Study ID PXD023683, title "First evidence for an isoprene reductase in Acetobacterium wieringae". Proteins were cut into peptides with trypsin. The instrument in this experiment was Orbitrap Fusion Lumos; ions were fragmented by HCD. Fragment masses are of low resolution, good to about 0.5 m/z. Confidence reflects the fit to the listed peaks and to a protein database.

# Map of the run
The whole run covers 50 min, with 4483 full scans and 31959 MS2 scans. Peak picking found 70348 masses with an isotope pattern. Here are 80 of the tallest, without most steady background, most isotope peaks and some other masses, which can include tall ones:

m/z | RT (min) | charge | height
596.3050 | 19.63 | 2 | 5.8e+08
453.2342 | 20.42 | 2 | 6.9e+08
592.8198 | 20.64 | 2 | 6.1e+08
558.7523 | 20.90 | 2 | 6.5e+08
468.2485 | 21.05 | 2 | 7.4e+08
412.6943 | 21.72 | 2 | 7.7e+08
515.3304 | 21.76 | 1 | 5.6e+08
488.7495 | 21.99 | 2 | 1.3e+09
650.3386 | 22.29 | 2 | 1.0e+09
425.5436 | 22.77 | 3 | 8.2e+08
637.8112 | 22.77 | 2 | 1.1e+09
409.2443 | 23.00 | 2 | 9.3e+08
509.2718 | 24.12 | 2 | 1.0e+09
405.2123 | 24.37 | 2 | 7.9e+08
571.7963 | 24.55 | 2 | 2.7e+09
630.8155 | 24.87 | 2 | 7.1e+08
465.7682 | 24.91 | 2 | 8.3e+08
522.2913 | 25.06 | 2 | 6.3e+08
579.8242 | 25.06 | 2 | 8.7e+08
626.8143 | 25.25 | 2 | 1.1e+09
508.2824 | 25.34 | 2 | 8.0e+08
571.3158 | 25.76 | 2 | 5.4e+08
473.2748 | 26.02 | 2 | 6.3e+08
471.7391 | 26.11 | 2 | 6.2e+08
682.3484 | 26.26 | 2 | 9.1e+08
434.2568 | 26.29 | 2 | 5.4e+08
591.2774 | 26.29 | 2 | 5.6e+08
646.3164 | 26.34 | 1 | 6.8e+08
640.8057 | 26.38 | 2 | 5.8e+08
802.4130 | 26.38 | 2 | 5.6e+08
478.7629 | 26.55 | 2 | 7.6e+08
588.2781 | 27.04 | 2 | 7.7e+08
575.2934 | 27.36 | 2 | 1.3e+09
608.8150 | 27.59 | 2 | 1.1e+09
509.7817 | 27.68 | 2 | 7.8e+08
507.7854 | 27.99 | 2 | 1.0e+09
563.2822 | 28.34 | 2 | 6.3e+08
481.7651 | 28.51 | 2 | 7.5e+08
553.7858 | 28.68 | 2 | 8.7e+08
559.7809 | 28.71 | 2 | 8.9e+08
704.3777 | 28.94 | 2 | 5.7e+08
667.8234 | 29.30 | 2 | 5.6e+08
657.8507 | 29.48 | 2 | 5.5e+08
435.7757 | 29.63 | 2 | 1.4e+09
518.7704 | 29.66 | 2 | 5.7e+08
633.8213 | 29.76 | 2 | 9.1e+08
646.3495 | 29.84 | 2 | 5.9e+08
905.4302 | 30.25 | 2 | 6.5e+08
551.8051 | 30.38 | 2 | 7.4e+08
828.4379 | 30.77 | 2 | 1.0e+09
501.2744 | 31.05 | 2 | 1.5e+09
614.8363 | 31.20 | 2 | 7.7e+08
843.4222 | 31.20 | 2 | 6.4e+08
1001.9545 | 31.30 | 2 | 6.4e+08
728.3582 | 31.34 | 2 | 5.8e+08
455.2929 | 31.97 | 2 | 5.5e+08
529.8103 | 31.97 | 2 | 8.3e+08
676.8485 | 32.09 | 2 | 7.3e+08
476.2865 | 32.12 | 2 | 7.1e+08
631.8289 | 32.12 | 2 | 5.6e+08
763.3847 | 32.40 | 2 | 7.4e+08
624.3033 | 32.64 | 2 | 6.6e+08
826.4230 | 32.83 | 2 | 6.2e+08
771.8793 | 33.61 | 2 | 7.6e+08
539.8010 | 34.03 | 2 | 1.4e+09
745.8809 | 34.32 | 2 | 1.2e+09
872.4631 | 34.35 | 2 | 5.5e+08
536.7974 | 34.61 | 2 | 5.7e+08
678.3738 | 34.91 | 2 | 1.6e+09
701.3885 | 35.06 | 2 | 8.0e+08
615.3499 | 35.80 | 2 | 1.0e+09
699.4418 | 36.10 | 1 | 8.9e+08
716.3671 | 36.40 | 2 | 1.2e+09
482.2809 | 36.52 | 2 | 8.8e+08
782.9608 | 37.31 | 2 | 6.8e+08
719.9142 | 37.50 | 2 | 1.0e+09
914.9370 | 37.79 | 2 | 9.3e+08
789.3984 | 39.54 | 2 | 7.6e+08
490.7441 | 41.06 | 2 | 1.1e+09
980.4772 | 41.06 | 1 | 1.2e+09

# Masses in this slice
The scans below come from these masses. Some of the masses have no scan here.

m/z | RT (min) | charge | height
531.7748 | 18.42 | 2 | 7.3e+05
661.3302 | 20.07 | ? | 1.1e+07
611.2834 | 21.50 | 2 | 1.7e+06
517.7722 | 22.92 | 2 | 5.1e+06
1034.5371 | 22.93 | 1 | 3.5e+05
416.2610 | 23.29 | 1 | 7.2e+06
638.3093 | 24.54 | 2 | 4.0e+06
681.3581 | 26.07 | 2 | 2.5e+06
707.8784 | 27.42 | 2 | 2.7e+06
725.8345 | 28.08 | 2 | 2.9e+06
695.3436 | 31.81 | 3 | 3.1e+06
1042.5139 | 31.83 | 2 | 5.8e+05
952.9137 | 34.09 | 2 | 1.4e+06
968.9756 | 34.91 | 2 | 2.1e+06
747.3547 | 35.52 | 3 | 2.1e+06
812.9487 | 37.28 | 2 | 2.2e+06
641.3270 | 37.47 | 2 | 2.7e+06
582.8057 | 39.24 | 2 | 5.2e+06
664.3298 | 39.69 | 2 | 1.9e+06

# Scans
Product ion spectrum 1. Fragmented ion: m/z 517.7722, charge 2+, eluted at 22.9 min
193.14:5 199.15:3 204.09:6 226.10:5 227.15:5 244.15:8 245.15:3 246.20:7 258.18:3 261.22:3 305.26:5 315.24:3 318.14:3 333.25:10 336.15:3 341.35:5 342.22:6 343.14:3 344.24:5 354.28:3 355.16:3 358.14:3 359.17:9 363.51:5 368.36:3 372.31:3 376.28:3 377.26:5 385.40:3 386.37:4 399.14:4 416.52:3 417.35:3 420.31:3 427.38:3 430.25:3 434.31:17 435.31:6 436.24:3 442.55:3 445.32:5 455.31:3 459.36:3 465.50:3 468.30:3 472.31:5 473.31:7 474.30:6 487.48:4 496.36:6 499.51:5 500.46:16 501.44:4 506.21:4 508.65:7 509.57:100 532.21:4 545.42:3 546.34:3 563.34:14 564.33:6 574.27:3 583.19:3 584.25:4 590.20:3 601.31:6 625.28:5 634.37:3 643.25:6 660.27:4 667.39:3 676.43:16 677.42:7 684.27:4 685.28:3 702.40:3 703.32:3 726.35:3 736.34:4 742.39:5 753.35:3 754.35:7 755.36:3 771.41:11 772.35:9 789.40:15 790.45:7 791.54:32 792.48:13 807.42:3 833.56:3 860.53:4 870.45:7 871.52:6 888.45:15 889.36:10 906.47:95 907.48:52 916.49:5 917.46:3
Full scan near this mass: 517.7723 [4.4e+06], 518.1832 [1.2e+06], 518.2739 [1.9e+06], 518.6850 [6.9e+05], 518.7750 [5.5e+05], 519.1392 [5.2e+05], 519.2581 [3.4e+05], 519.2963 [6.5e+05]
Interpretation: KDDLETSVK [99%]
Matched peaks:
b2-H2O 226.10
b2 244.15
y2 246.20
y3-H2O 315.24
y3 333.25
b3-NH3 342.22
b3 359.17
y4 434.31
y4 iso1 435.31
b4 472.31
y5-NH3 546.34
y5 563.34
y5 iso1 564.33
b5-NH3 584.25
b5 601.31
y6 676.43
y6 iso1 677.42
b6 702.40
b7-H2O 771.41
b7 789.40
b7 iso1 790.45
y7 791.54
y7 iso1 792.48
b8-H2O 870.45
b8 888.45
b8 iso1 889.36
y8 906.47
y8 iso1 907.48

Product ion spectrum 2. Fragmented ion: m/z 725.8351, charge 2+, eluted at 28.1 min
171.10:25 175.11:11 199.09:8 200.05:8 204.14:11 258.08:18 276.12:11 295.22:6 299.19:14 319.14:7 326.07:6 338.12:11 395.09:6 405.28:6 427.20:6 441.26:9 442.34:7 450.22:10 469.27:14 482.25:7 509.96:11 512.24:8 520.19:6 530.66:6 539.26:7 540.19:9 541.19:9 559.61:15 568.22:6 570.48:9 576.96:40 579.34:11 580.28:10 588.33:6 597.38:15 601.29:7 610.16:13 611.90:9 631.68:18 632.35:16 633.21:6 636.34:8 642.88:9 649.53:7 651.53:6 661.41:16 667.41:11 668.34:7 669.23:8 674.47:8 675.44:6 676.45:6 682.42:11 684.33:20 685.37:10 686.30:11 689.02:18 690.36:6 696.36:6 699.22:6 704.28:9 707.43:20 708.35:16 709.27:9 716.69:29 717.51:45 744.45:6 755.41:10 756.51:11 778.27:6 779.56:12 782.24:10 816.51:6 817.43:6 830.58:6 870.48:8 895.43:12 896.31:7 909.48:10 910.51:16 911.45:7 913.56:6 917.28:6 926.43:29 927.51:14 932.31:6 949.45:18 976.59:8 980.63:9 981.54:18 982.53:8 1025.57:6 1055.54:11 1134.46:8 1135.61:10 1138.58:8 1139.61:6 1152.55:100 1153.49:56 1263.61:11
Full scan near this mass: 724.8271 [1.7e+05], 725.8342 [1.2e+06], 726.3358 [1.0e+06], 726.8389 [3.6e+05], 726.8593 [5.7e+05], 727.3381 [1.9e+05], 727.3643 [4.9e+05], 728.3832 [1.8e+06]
Interpretation: VAQPEGNASFMN[Deamidated]GK [98%]
Matched peaks:
b2 171.10
y2 204.14
b3 299.19
y3 319.14
y4 450.22
y11++ 576.96
y5-H2O 579.34
y5 597.38
y6 684.33
y6 iso1 685.37
b7 696.36
y7 755.41
y9 926.43
y9 iso1 927.51
y10 1055.54
y11 1152.55
y11 iso1 1153.49

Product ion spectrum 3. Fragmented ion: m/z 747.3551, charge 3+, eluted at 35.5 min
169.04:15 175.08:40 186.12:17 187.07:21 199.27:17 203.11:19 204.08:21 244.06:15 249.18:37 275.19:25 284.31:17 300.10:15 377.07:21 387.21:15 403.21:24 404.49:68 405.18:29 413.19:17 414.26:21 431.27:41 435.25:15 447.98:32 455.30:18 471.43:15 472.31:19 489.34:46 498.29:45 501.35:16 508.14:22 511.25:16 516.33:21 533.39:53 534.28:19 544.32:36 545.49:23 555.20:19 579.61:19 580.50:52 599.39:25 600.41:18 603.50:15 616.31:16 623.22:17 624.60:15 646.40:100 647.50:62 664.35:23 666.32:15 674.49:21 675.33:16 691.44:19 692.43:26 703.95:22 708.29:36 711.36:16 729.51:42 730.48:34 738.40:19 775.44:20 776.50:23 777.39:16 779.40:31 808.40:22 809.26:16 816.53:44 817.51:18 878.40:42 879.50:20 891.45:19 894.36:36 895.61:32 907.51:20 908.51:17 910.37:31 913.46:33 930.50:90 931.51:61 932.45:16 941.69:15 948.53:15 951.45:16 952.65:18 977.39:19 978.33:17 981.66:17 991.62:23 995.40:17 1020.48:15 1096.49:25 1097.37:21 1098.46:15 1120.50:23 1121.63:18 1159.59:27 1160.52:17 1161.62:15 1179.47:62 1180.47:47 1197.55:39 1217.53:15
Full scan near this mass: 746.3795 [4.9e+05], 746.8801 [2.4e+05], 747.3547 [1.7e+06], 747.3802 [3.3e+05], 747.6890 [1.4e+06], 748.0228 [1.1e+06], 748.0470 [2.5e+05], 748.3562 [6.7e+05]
Interpretation: AMPAHADTDADTINAVLEEAGK [99%]
Matched peaks:
a2 175.08
b2 203.11
y2 204.08
y3 275.19
b3 300.10
y4-NH3 387.21
y5-NH3 516.33
y5 533.39
y5 iso1 534.28
b12++ 599.39
y6 646.40
y8 816.53
y8 iso1 817.51
b9 910.37
y9 930.50
y9 iso1 931.51
b11 1096.49
b11 iso1 1097.37
b12 1197.55

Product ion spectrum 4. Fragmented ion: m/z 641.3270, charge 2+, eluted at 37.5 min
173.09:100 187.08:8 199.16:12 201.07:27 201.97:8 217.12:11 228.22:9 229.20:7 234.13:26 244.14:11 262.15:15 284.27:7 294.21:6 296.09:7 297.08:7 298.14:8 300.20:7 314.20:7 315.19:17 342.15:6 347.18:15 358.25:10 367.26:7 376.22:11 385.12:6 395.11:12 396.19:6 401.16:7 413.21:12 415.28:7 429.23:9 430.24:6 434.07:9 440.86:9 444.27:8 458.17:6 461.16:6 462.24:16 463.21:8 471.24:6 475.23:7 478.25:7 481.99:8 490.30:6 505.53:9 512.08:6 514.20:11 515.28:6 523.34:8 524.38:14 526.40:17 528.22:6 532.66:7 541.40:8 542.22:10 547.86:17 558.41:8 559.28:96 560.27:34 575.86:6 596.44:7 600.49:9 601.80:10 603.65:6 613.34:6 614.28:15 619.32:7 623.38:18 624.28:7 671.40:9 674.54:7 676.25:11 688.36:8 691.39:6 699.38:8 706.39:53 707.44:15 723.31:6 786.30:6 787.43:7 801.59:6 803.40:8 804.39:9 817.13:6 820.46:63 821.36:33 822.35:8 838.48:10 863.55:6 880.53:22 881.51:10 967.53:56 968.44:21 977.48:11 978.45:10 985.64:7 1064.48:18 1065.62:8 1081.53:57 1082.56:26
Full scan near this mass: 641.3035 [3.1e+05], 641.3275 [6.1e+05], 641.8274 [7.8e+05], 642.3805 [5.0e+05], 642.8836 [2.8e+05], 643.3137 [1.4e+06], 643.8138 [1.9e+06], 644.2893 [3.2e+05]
Interpretation: SLNFNFPDSLK [98%]
Matched peaks:
a2 173.09
b2 201.07
b3-H2O 297.08
b3-NH3 298.14
b3 315.19
y3 347.18
b4 or y4 462.24
y9++ or y5-H2O 541.40
y5 559.28
y5 iso1 560.27
y6-H2O 688.36
y6 706.39
y6 iso1 707.44
b6 723.31
y7 820.46
y7 iso1 821.36
y8 967.53
y8 iso1 968.44
y9-NH3 1064.48
y9-NH3 iso1 1065.62
y9 1081.53
y9 iso1 1082.56

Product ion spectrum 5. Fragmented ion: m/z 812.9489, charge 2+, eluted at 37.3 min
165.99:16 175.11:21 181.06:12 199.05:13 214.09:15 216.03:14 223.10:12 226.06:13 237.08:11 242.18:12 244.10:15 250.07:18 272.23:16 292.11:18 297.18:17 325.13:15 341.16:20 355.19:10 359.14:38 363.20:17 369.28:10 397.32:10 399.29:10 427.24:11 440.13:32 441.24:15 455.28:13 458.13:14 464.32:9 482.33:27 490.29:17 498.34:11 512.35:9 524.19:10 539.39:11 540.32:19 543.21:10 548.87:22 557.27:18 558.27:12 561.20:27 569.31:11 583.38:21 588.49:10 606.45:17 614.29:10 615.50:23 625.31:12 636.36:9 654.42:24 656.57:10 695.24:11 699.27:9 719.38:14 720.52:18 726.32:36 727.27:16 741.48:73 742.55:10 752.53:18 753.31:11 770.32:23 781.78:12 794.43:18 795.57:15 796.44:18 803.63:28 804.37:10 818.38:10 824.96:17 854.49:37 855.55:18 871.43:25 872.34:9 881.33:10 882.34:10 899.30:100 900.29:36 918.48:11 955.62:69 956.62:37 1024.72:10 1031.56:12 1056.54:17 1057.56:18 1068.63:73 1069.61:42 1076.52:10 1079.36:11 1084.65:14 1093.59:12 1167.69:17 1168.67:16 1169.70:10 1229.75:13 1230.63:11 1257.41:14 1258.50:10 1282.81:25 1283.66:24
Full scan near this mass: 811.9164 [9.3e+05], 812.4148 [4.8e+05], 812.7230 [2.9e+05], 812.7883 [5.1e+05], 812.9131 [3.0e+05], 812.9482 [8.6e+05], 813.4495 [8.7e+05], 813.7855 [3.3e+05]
Interpretation: ENVDVLTLSATPIPR [99%]
Matched peaks:
y1 175.11
a2 216.03
b2-H2O 226.06
b2 244.10
y2 272.23
b3-H2O 325.13
b4-H2O 440.13
b4 458.13
y4-H2O 464.32
y4 482.33
b5-NH3 540.32
b5 557.27
y5 583.38
y6-H2O 636.36
y6 654.42
y7 741.48
y7 iso1 742.55
y8 854.49
y8 iso1 855.55
y9 955.62
y9 iso1 956.62
y10 1068.63
y10 iso1 1069.61
y11 1167.69
y12 1282.81
y12 iso1 1283.66

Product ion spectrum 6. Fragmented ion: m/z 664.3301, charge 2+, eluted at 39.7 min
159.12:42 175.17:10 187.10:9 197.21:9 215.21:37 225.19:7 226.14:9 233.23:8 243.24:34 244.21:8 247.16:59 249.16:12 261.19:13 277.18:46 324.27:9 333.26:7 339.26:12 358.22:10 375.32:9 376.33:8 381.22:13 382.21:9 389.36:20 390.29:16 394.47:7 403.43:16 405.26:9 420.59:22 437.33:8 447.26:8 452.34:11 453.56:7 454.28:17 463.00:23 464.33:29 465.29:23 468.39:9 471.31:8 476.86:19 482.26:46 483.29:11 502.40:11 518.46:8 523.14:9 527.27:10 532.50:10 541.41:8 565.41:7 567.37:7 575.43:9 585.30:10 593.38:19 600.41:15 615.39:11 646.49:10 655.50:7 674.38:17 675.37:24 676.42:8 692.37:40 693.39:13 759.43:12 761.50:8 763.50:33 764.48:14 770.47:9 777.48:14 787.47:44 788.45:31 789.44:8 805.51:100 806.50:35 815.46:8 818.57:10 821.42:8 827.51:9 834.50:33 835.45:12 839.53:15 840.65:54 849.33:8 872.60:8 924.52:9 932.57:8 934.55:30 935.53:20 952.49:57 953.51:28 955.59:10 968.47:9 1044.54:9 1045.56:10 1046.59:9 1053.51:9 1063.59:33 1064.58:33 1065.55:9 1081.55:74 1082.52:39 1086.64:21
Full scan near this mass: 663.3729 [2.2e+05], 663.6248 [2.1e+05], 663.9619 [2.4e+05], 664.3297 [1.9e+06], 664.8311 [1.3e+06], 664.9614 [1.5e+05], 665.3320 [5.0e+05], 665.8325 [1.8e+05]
Interpretation: QDHTPLLFELD [98%]
Matched peaks:
b2-H2O 226.14
y2 247.16
y3-H2O 358.22
b3 381.22
a4 454.28
b4 482.26
b4 iso1 483.29
y4 523.14
y10++ 600.41
precursor-H2O++ 655.50
b6-H2O 674.38
b6-NH3 675.37
b6-NH3 iso1 676.42
b6 692.37
b6 iso1 693.39
b7-H2O 787.47
b7 805.51
b7 iso1 806.50
b8-H2O 934.55
b8 952.49
b8 iso1 953.51
b9-H2O 1063.59
b9 1081.55
b9 iso1 1082.52

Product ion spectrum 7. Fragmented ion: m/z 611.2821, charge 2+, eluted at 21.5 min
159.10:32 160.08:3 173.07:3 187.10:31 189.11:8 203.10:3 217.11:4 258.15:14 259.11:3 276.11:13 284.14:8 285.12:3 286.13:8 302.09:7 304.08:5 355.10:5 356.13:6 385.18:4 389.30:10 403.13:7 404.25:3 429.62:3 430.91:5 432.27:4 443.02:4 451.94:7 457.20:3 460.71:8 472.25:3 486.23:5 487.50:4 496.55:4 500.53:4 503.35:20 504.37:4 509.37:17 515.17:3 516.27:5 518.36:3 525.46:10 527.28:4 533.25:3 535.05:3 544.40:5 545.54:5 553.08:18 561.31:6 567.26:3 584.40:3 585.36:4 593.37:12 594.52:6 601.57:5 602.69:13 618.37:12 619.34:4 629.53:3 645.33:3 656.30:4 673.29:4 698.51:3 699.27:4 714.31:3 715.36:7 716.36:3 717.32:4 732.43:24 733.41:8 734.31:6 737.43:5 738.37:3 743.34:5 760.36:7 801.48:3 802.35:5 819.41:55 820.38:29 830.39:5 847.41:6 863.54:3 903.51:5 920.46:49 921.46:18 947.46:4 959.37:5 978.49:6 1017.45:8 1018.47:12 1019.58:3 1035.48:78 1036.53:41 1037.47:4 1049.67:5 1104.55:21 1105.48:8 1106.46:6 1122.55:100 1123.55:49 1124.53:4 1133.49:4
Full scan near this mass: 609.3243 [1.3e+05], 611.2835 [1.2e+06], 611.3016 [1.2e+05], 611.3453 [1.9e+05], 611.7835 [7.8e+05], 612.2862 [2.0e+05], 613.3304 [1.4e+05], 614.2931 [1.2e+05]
Interpretation: VSDTSNDNIEK [99%]
Matched peaks:
a2 159.10
b2 187.10
y2-H2O 258.15
y2 276.11
b3-H2O 284.14
b3 302.09
b4-H2O 385.18
y3 389.30
b4 403.13
b5-H2O 472.25
y4 503.35
y4 iso1 504.37
y9-H2O++ 509.37
y5 618.37
y5 iso1 619.34
y6-NH3 715.36
y6-NH3 iso1 716.36
y6 732.43
y6 iso1 733.41
y7-H2O 801.48
y7-NH3 802.35
y7 819.41
y7 iso1 820.38
y8 920.46
y8 iso1 921.46
y9-H2O 1017.45
y9-NH3 1018.47
y9-NH3 iso1 1019.58
y9 1035.48
y9 iso1 1036.53
y10-H2O 1104.55
y10 1122.55
y10 iso1 1123.55

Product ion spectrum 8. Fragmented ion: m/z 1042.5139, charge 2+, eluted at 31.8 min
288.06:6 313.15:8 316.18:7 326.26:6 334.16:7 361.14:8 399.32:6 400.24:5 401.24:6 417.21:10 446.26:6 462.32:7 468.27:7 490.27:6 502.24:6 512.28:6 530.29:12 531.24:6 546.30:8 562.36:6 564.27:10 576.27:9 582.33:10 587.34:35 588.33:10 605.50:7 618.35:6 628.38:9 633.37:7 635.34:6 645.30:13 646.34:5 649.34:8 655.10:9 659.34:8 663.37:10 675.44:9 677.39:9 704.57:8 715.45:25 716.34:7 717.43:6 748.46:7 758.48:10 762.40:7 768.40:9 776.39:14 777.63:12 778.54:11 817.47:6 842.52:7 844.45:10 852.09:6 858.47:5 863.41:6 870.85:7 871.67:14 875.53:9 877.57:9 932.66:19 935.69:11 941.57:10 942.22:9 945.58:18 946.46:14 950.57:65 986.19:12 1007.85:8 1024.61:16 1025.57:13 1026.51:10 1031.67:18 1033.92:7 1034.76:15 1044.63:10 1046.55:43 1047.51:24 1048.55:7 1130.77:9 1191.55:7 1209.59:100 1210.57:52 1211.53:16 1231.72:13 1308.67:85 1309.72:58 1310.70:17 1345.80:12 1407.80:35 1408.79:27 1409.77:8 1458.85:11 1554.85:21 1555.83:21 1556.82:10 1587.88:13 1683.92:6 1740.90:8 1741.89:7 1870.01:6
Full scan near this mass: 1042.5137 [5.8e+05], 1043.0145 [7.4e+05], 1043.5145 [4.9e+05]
Interpretation: ITEGEFVVYTTEKPEGER [99%]
Matched peaks:
a3 316.18
b3-H2O 326.26
y3 361.14
b4 401.24
y4 490.27
a5 502.24
b5-H2O 512.28
b5 530.29
b5 iso1 531.24
y5 587.34
y5 iso1 588.33
y10++ 605.50
a6 649.34
y11++ 655.10
b6-H2O 659.34
b6 677.39
y12++ 704.57
y6 715.45
y6 iso1 716.34
a7 748.46
b7-H2O 758.48
b7 776.39
y14++ 842.52
y7 844.45
b8-NH3 858.47
b8 875.53
y16++ 935.69
y8 945.58
y8 iso1 946.46
y17++ 986.19
y9 1046.55
y9 iso1 1047.51
y10-H2O 1191.55
y10 1209.59
y10 iso1 1210.57
y11 1308.67
y11 iso1 1309.72
y12 1407.80
y12 iso1 1408.79
y13 1554.85
y13 iso1 1555.83
y14 1683.92
y15 1740.90
y15 iso1 1741.89
y16 1870.01

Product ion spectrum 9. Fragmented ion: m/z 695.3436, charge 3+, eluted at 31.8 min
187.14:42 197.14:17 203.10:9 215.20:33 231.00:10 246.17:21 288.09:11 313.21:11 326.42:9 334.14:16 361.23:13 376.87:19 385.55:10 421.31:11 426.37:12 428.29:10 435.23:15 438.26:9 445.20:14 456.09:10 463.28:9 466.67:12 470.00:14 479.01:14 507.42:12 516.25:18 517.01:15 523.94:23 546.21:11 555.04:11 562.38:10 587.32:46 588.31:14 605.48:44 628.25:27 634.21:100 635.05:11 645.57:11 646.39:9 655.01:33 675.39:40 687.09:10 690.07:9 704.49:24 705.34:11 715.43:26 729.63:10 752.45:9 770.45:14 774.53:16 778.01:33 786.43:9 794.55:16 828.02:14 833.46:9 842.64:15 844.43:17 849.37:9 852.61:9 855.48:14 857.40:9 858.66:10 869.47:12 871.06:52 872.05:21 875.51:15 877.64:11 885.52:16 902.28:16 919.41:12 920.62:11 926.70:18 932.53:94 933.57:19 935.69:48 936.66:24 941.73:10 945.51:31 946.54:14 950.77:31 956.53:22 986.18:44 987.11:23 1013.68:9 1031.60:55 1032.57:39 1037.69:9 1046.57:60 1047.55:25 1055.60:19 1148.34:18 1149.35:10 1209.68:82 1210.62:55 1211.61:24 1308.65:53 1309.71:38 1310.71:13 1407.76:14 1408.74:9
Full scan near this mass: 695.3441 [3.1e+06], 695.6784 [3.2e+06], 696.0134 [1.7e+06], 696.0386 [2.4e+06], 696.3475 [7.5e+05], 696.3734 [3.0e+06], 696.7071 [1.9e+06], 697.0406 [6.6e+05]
Same neutral mass as scan 8, in a different charge state and at about the same time. Recurring here: that scan's y10++, y11, y11++, y12, y12++, y14++, y16++ and y17++.
Interpretation: ITEGEFVVYTTEKPEGER [99%]
Matched peaks:
a2 187.14
b2-H2O 197.14
b2 215.20
y3 361.23
y9++ 523.94
y5 587.32
y5 iso1 588.31
y10++ 605.48
y11++ 655.01
y12++ 704.49
y6 715.43
y13++ 778.01
y14++ 842.64
y7 844.43
y15++ 871.06
b8 875.51
y16++ 935.69
y8 945.51
y8 iso1 946.54
y17++ 986.18
y9 1046.57
y9 iso1 1047.55
y10 1209.68
y10 iso1 1210.62
y11 1308.65
y11 iso1 1309.71
y12 1407.76
y12 iso1 1408.74

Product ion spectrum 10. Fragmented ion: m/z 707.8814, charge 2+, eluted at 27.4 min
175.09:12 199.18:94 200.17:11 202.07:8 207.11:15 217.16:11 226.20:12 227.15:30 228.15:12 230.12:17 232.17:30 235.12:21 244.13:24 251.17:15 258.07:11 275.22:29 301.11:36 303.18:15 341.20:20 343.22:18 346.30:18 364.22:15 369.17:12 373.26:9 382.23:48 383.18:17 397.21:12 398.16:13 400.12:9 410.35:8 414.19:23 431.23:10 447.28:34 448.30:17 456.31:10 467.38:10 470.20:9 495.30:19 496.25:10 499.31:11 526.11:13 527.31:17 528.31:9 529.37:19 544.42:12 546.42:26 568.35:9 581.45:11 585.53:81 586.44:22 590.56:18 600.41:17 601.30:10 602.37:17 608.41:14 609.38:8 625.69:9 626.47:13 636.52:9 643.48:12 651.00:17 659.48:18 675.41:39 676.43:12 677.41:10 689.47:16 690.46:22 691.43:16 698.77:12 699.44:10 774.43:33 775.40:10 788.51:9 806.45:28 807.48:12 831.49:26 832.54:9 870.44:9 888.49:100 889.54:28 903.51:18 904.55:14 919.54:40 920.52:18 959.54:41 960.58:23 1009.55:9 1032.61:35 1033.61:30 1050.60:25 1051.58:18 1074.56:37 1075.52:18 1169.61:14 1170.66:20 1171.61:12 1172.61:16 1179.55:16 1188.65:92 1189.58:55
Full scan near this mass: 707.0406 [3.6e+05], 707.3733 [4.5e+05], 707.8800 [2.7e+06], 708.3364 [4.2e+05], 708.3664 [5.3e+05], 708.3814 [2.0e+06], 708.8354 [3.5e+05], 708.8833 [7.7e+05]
Interpretation: IINDAGGVEVTAQK [99%]
Matched peaks:
a2 199.18
b2 227.15
y2 275.22
b3 341.20
y3 346.30
y4 447.28
b4 456.31
a5 499.31
b5 527.31
y5-NH3 529.37
y5 546.42
y6 675.41
y6 iso1 676.43
y7 774.43
y7 iso1 775.40
y8 831.49
y8 iso1 832.54
y9 888.49
y9 iso1 889.54
y10 959.54
y10 iso1 960.58
y11 1074.56
y11 iso1 1075.52
y12 1188.65
y12 iso1 1189.58

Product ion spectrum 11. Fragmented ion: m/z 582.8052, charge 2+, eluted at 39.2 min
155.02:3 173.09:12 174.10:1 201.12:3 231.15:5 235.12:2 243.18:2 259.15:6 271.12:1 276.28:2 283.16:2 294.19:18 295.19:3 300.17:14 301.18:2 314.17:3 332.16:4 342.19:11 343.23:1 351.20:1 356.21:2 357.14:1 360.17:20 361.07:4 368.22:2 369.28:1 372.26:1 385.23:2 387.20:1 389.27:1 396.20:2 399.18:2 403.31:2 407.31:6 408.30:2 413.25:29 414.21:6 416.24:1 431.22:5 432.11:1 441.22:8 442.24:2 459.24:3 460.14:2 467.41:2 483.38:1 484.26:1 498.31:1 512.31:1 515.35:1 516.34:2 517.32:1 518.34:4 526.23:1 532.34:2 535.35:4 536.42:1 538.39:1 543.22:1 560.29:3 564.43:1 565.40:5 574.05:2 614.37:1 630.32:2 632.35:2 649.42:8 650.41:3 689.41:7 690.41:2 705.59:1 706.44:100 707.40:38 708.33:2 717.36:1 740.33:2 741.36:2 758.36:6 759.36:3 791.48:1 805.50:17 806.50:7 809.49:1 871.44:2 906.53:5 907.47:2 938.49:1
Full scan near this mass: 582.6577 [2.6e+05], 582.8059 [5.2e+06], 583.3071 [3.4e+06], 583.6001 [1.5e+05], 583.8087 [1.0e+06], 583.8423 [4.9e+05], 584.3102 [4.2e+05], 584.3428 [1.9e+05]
Interpretation: [Gln->pyro-Glu]-QFTVGNQIFK [99%]
Matched peaks:
a2 231.15
b2 259.15
y2 294.19
a3 332.16
b3-H2O 342.19
b3 360.17
b3 iso1 361.07
y7++ 403.31
y3 407.31
y3 iso1 408.30
a4 431.22
b4-H2O 441.22
b4 459.24
y4 535.35
y4 iso1 536.42
y5 649.42
y5 iso1 650.41
y6-NH3 689.41
y6-NH3 iso1 690.41
y6 706.44
y6 iso1 707.40
b7-H2O 740.33
b7 758.36
b7 iso1 759.36
y7 805.50
y7 iso1 806.50
b8 871.44
y8 906.53
y8 iso1 907.47

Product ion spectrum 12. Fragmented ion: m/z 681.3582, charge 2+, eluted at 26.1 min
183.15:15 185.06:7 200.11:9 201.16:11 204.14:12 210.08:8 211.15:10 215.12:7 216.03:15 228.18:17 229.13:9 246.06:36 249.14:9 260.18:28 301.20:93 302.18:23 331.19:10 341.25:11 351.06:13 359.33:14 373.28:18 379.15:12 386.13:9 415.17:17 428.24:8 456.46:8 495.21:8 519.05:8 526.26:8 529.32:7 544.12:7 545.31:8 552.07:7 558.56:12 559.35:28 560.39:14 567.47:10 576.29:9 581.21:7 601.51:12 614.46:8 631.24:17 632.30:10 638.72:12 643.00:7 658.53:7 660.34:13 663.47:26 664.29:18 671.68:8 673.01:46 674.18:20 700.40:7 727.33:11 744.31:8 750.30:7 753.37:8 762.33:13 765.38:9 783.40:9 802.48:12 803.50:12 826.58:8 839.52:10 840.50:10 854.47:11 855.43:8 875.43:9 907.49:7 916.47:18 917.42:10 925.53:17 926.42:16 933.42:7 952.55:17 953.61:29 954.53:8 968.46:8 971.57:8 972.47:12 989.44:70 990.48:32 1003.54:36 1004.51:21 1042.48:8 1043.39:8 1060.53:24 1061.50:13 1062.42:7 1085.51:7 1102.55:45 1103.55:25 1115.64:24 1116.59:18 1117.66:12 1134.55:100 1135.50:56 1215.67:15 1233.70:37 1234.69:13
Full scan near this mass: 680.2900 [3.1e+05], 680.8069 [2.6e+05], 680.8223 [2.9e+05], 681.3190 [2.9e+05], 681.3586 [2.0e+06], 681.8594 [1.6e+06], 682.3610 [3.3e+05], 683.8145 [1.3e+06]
Interpretation: KVMSNQDADIIK [99%]
Matched peaks:
a2 200.11
b2-H2O 210.08
b2-NH3 211.15
b2 228.18
y2 260.18
a3 331.19
b3-H2O 341.25
b3 359.33
y3 373.28
b4-H2O 428.24
y5 559.35
y7 802.48
y8 916.47
y8 iso1 917.42
b9-H2O 971.57
b9-NH3 972.47
b9 989.44
b9 iso1 990.48
y9 1003.54
y9 iso1 1004.51
b10-NH3 1085.51
b10 1102.55
b10 iso1 1103.55
y10 1134.55
y10 iso1 1135.50
b11 1215.67
y11 1233.70
y11 iso1 1234.69

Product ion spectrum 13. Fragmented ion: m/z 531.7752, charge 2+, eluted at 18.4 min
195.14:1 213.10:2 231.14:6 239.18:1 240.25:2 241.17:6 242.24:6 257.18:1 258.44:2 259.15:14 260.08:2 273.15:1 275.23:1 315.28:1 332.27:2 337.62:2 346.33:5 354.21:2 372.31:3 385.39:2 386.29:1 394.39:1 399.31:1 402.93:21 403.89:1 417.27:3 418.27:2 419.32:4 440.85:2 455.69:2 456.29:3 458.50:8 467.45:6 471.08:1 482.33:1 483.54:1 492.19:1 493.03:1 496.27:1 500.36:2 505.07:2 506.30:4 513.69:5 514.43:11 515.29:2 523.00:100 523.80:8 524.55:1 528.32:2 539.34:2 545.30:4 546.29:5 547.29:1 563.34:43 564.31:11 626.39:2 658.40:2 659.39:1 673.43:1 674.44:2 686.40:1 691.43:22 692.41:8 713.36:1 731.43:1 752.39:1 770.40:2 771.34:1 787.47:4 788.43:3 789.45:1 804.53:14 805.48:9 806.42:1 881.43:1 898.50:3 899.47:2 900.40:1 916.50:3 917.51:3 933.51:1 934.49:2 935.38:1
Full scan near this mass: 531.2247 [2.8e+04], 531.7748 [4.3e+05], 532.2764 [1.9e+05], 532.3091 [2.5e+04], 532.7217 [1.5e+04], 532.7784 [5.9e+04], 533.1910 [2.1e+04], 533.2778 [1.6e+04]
Interpretation: EELKGSSGQK [99%]
Matched peaks:
a2 231.14
b2-H2O 241.17
b2 259.15
y3 332.27
y7++ 346.33
b3-H2O 354.21
b3 372.31
y8++ 402.93
y4 419.32
y9-H2O++ 458.50
y9++ 467.45
b4 500.36
y5 506.30
precursor-H2O++ 523.00
y6-H2O 545.30
y6-NH3 546.29
y6-NH3 iso1 547.29
y6 563.34
y6 iso1 564.31
y7-NH3 674.44
y7 691.43
y7 iso1 692.41
y8-NH3 787.47
b8 788.43
b8 iso1 789.45
y8 804.53
y8 iso1 805.48
b9-H2O 898.50

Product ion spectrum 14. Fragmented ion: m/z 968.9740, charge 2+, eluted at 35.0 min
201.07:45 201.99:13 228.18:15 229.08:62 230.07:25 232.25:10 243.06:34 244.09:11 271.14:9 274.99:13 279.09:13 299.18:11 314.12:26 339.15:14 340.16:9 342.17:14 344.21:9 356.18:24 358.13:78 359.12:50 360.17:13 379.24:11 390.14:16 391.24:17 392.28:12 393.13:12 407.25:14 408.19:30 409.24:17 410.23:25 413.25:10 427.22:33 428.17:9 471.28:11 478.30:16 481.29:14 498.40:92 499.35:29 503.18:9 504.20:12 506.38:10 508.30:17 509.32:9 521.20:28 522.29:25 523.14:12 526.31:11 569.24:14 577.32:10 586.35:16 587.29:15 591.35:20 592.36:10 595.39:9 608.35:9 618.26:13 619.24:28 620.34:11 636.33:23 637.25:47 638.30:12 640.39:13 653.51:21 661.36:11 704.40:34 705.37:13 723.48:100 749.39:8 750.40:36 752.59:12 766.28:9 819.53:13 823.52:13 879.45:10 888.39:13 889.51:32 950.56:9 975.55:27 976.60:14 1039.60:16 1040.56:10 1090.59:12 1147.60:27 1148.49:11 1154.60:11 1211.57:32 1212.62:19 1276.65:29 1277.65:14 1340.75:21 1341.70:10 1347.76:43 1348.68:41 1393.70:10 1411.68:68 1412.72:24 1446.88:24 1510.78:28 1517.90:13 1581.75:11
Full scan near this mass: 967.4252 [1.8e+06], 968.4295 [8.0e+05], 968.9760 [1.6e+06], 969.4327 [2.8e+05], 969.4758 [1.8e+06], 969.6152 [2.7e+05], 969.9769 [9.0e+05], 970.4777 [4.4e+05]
Interpretation: LNQAVAEGN[Deamidated]GYDLLVM[Oxidation]GR [90%]
Matched peaks:
b2 228.18
y2 232.25
b3-NH3 339.15
b3 356.18
y3 379.24
b4-NH3 410.23
b4 427.22
b4 iso1 428.17
y4 478.30
b5-H2O 508.30
b5 526.31
y5 591.35
y5 iso1 592.36
y6 704.40
y6 iso1 705.37
b8-NH3 766.28
y7 819.53
y9 1039.60
y9 iso1 1040.56
y10 1154.60
y11 1211.57
y11 iso1 1212.62
y12 1340.75
y12 iso1 1341.70
y13 1411.68
y13 iso1 1412.72
y14 1510.78
y15 1581.75

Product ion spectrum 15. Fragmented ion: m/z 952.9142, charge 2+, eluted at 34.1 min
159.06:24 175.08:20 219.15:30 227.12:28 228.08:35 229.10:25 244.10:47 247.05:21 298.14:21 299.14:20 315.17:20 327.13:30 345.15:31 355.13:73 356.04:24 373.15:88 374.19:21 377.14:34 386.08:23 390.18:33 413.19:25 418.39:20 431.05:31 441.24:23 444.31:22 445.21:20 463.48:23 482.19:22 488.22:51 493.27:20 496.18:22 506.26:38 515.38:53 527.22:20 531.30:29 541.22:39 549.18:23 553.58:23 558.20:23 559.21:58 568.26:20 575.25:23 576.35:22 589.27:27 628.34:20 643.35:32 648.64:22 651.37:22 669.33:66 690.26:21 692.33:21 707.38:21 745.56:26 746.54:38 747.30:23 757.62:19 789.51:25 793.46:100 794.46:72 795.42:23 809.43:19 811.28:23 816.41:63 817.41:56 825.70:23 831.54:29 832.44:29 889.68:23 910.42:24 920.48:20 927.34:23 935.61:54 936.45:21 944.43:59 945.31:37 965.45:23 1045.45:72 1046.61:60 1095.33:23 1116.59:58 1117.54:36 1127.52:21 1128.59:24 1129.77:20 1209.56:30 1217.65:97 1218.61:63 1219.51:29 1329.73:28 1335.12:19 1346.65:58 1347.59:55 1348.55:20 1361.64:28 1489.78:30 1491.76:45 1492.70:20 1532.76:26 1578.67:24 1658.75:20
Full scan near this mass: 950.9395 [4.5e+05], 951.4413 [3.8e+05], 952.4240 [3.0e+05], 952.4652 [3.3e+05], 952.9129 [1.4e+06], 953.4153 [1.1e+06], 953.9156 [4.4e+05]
Interpretation: EDQWETATQFYETEK [99%]
Matched peaks:
imm W 159.06
b2-H2O 227.12
a3 345.15
b3-H2O 355.13
b3 373.15
b3 iso1 374.19
y3 377.14
y4 506.26
a4 531.30
b4-H2O 541.22
b4 559.21
y5 669.33
y6 816.41
y7 944.43
y7 iso1 945.31
y8 1045.45
y8 iso1 1046.61
y9 1116.59
y9 iso1 1117.54
y10 1217.65
y10 iso1 1218.61
y11 1346.65
y11 iso1 1347.59
y12 1532.76

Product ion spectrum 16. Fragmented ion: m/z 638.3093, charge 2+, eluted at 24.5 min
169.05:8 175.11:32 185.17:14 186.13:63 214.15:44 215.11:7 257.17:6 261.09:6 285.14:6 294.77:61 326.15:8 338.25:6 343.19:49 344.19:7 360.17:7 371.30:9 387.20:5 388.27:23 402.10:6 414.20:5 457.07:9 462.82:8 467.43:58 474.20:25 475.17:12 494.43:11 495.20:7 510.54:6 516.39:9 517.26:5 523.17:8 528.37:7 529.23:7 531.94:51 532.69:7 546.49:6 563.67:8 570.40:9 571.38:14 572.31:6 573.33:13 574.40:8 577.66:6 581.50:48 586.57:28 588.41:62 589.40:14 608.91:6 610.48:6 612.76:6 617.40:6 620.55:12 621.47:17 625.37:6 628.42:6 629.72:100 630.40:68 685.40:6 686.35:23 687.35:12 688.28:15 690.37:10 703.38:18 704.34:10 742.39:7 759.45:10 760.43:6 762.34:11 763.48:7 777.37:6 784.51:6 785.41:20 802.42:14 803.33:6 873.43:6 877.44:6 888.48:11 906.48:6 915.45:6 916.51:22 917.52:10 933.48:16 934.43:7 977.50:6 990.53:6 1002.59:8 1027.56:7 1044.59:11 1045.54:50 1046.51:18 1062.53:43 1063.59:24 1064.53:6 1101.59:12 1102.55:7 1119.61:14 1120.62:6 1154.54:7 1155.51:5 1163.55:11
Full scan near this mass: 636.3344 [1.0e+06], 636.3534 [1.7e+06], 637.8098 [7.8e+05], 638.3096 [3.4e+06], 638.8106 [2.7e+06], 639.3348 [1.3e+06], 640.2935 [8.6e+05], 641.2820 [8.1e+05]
Interpretation: NVEMVDAEGRR [99%]
Matched peaks:
y1 175.11
a2 186.13
b2 214.15
y5++ 294.77
b3-NH3 326.15
b3 343.19
y3-NH3 371.30
y3 388.27
y8++ 467.43
b4 474.20
y4 517.26
y9++ 531.94
b5 573.33
y10++ 581.50
y5 588.41
y5 iso1 589.40
precursor-H2O++ 629.72
y6-H2O 685.40
y6-NH3 686.35
y6-NH3 iso1 687.35
b6 688.28
y6 703.38
y6 iso1 704.34
b7-NH3 742.39
b7 759.45
y7-H2O 784.51
y7-NH3 785.41
y7 802.42
y7 iso1 803.33
b8 888.48
y8-H2O 915.45
y8 933.48
y8 iso1 934.43
y9-NH3 1045.54
y9-NH3 iso1 1046.51
y9 1062.53
y9 iso1 1063.59
b10 1101.59
b10 iso1 1102.55

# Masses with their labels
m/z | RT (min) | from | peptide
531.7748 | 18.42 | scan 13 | EELKGSSGQK
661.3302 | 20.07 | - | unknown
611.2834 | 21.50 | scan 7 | VSDTSNDNIEK
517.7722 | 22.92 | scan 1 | KDDLETSVK
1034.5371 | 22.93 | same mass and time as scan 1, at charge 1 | KDDLETSVK
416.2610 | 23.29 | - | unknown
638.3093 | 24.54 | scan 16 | NVEMVDAEGRR
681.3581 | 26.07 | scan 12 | KVMSNQDADIIK
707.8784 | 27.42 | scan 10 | IINDAGGVEVTAQK
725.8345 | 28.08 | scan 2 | VAQPEGNASFMN[Deamidated]GK
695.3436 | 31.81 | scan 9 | ITEGEFVVYTTEKPEGER
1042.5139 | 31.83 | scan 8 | ITEGEFVVYTTEKPEGER
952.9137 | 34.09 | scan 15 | EDQWETATQFYETEK
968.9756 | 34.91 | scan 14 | LNQAVAEGN[Deamidated]GYDLLVM[Oxidation]GR
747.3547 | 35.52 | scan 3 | AMPAHADTDADTINAVLEEAGK
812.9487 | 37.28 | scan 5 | ENVDVLTLSATPIPR
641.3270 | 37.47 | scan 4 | SLNFNFPDSLK
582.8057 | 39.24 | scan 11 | [Gln->pyro-Glu]-QFTVGNQIFK
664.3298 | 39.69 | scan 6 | QDHTPLLFELD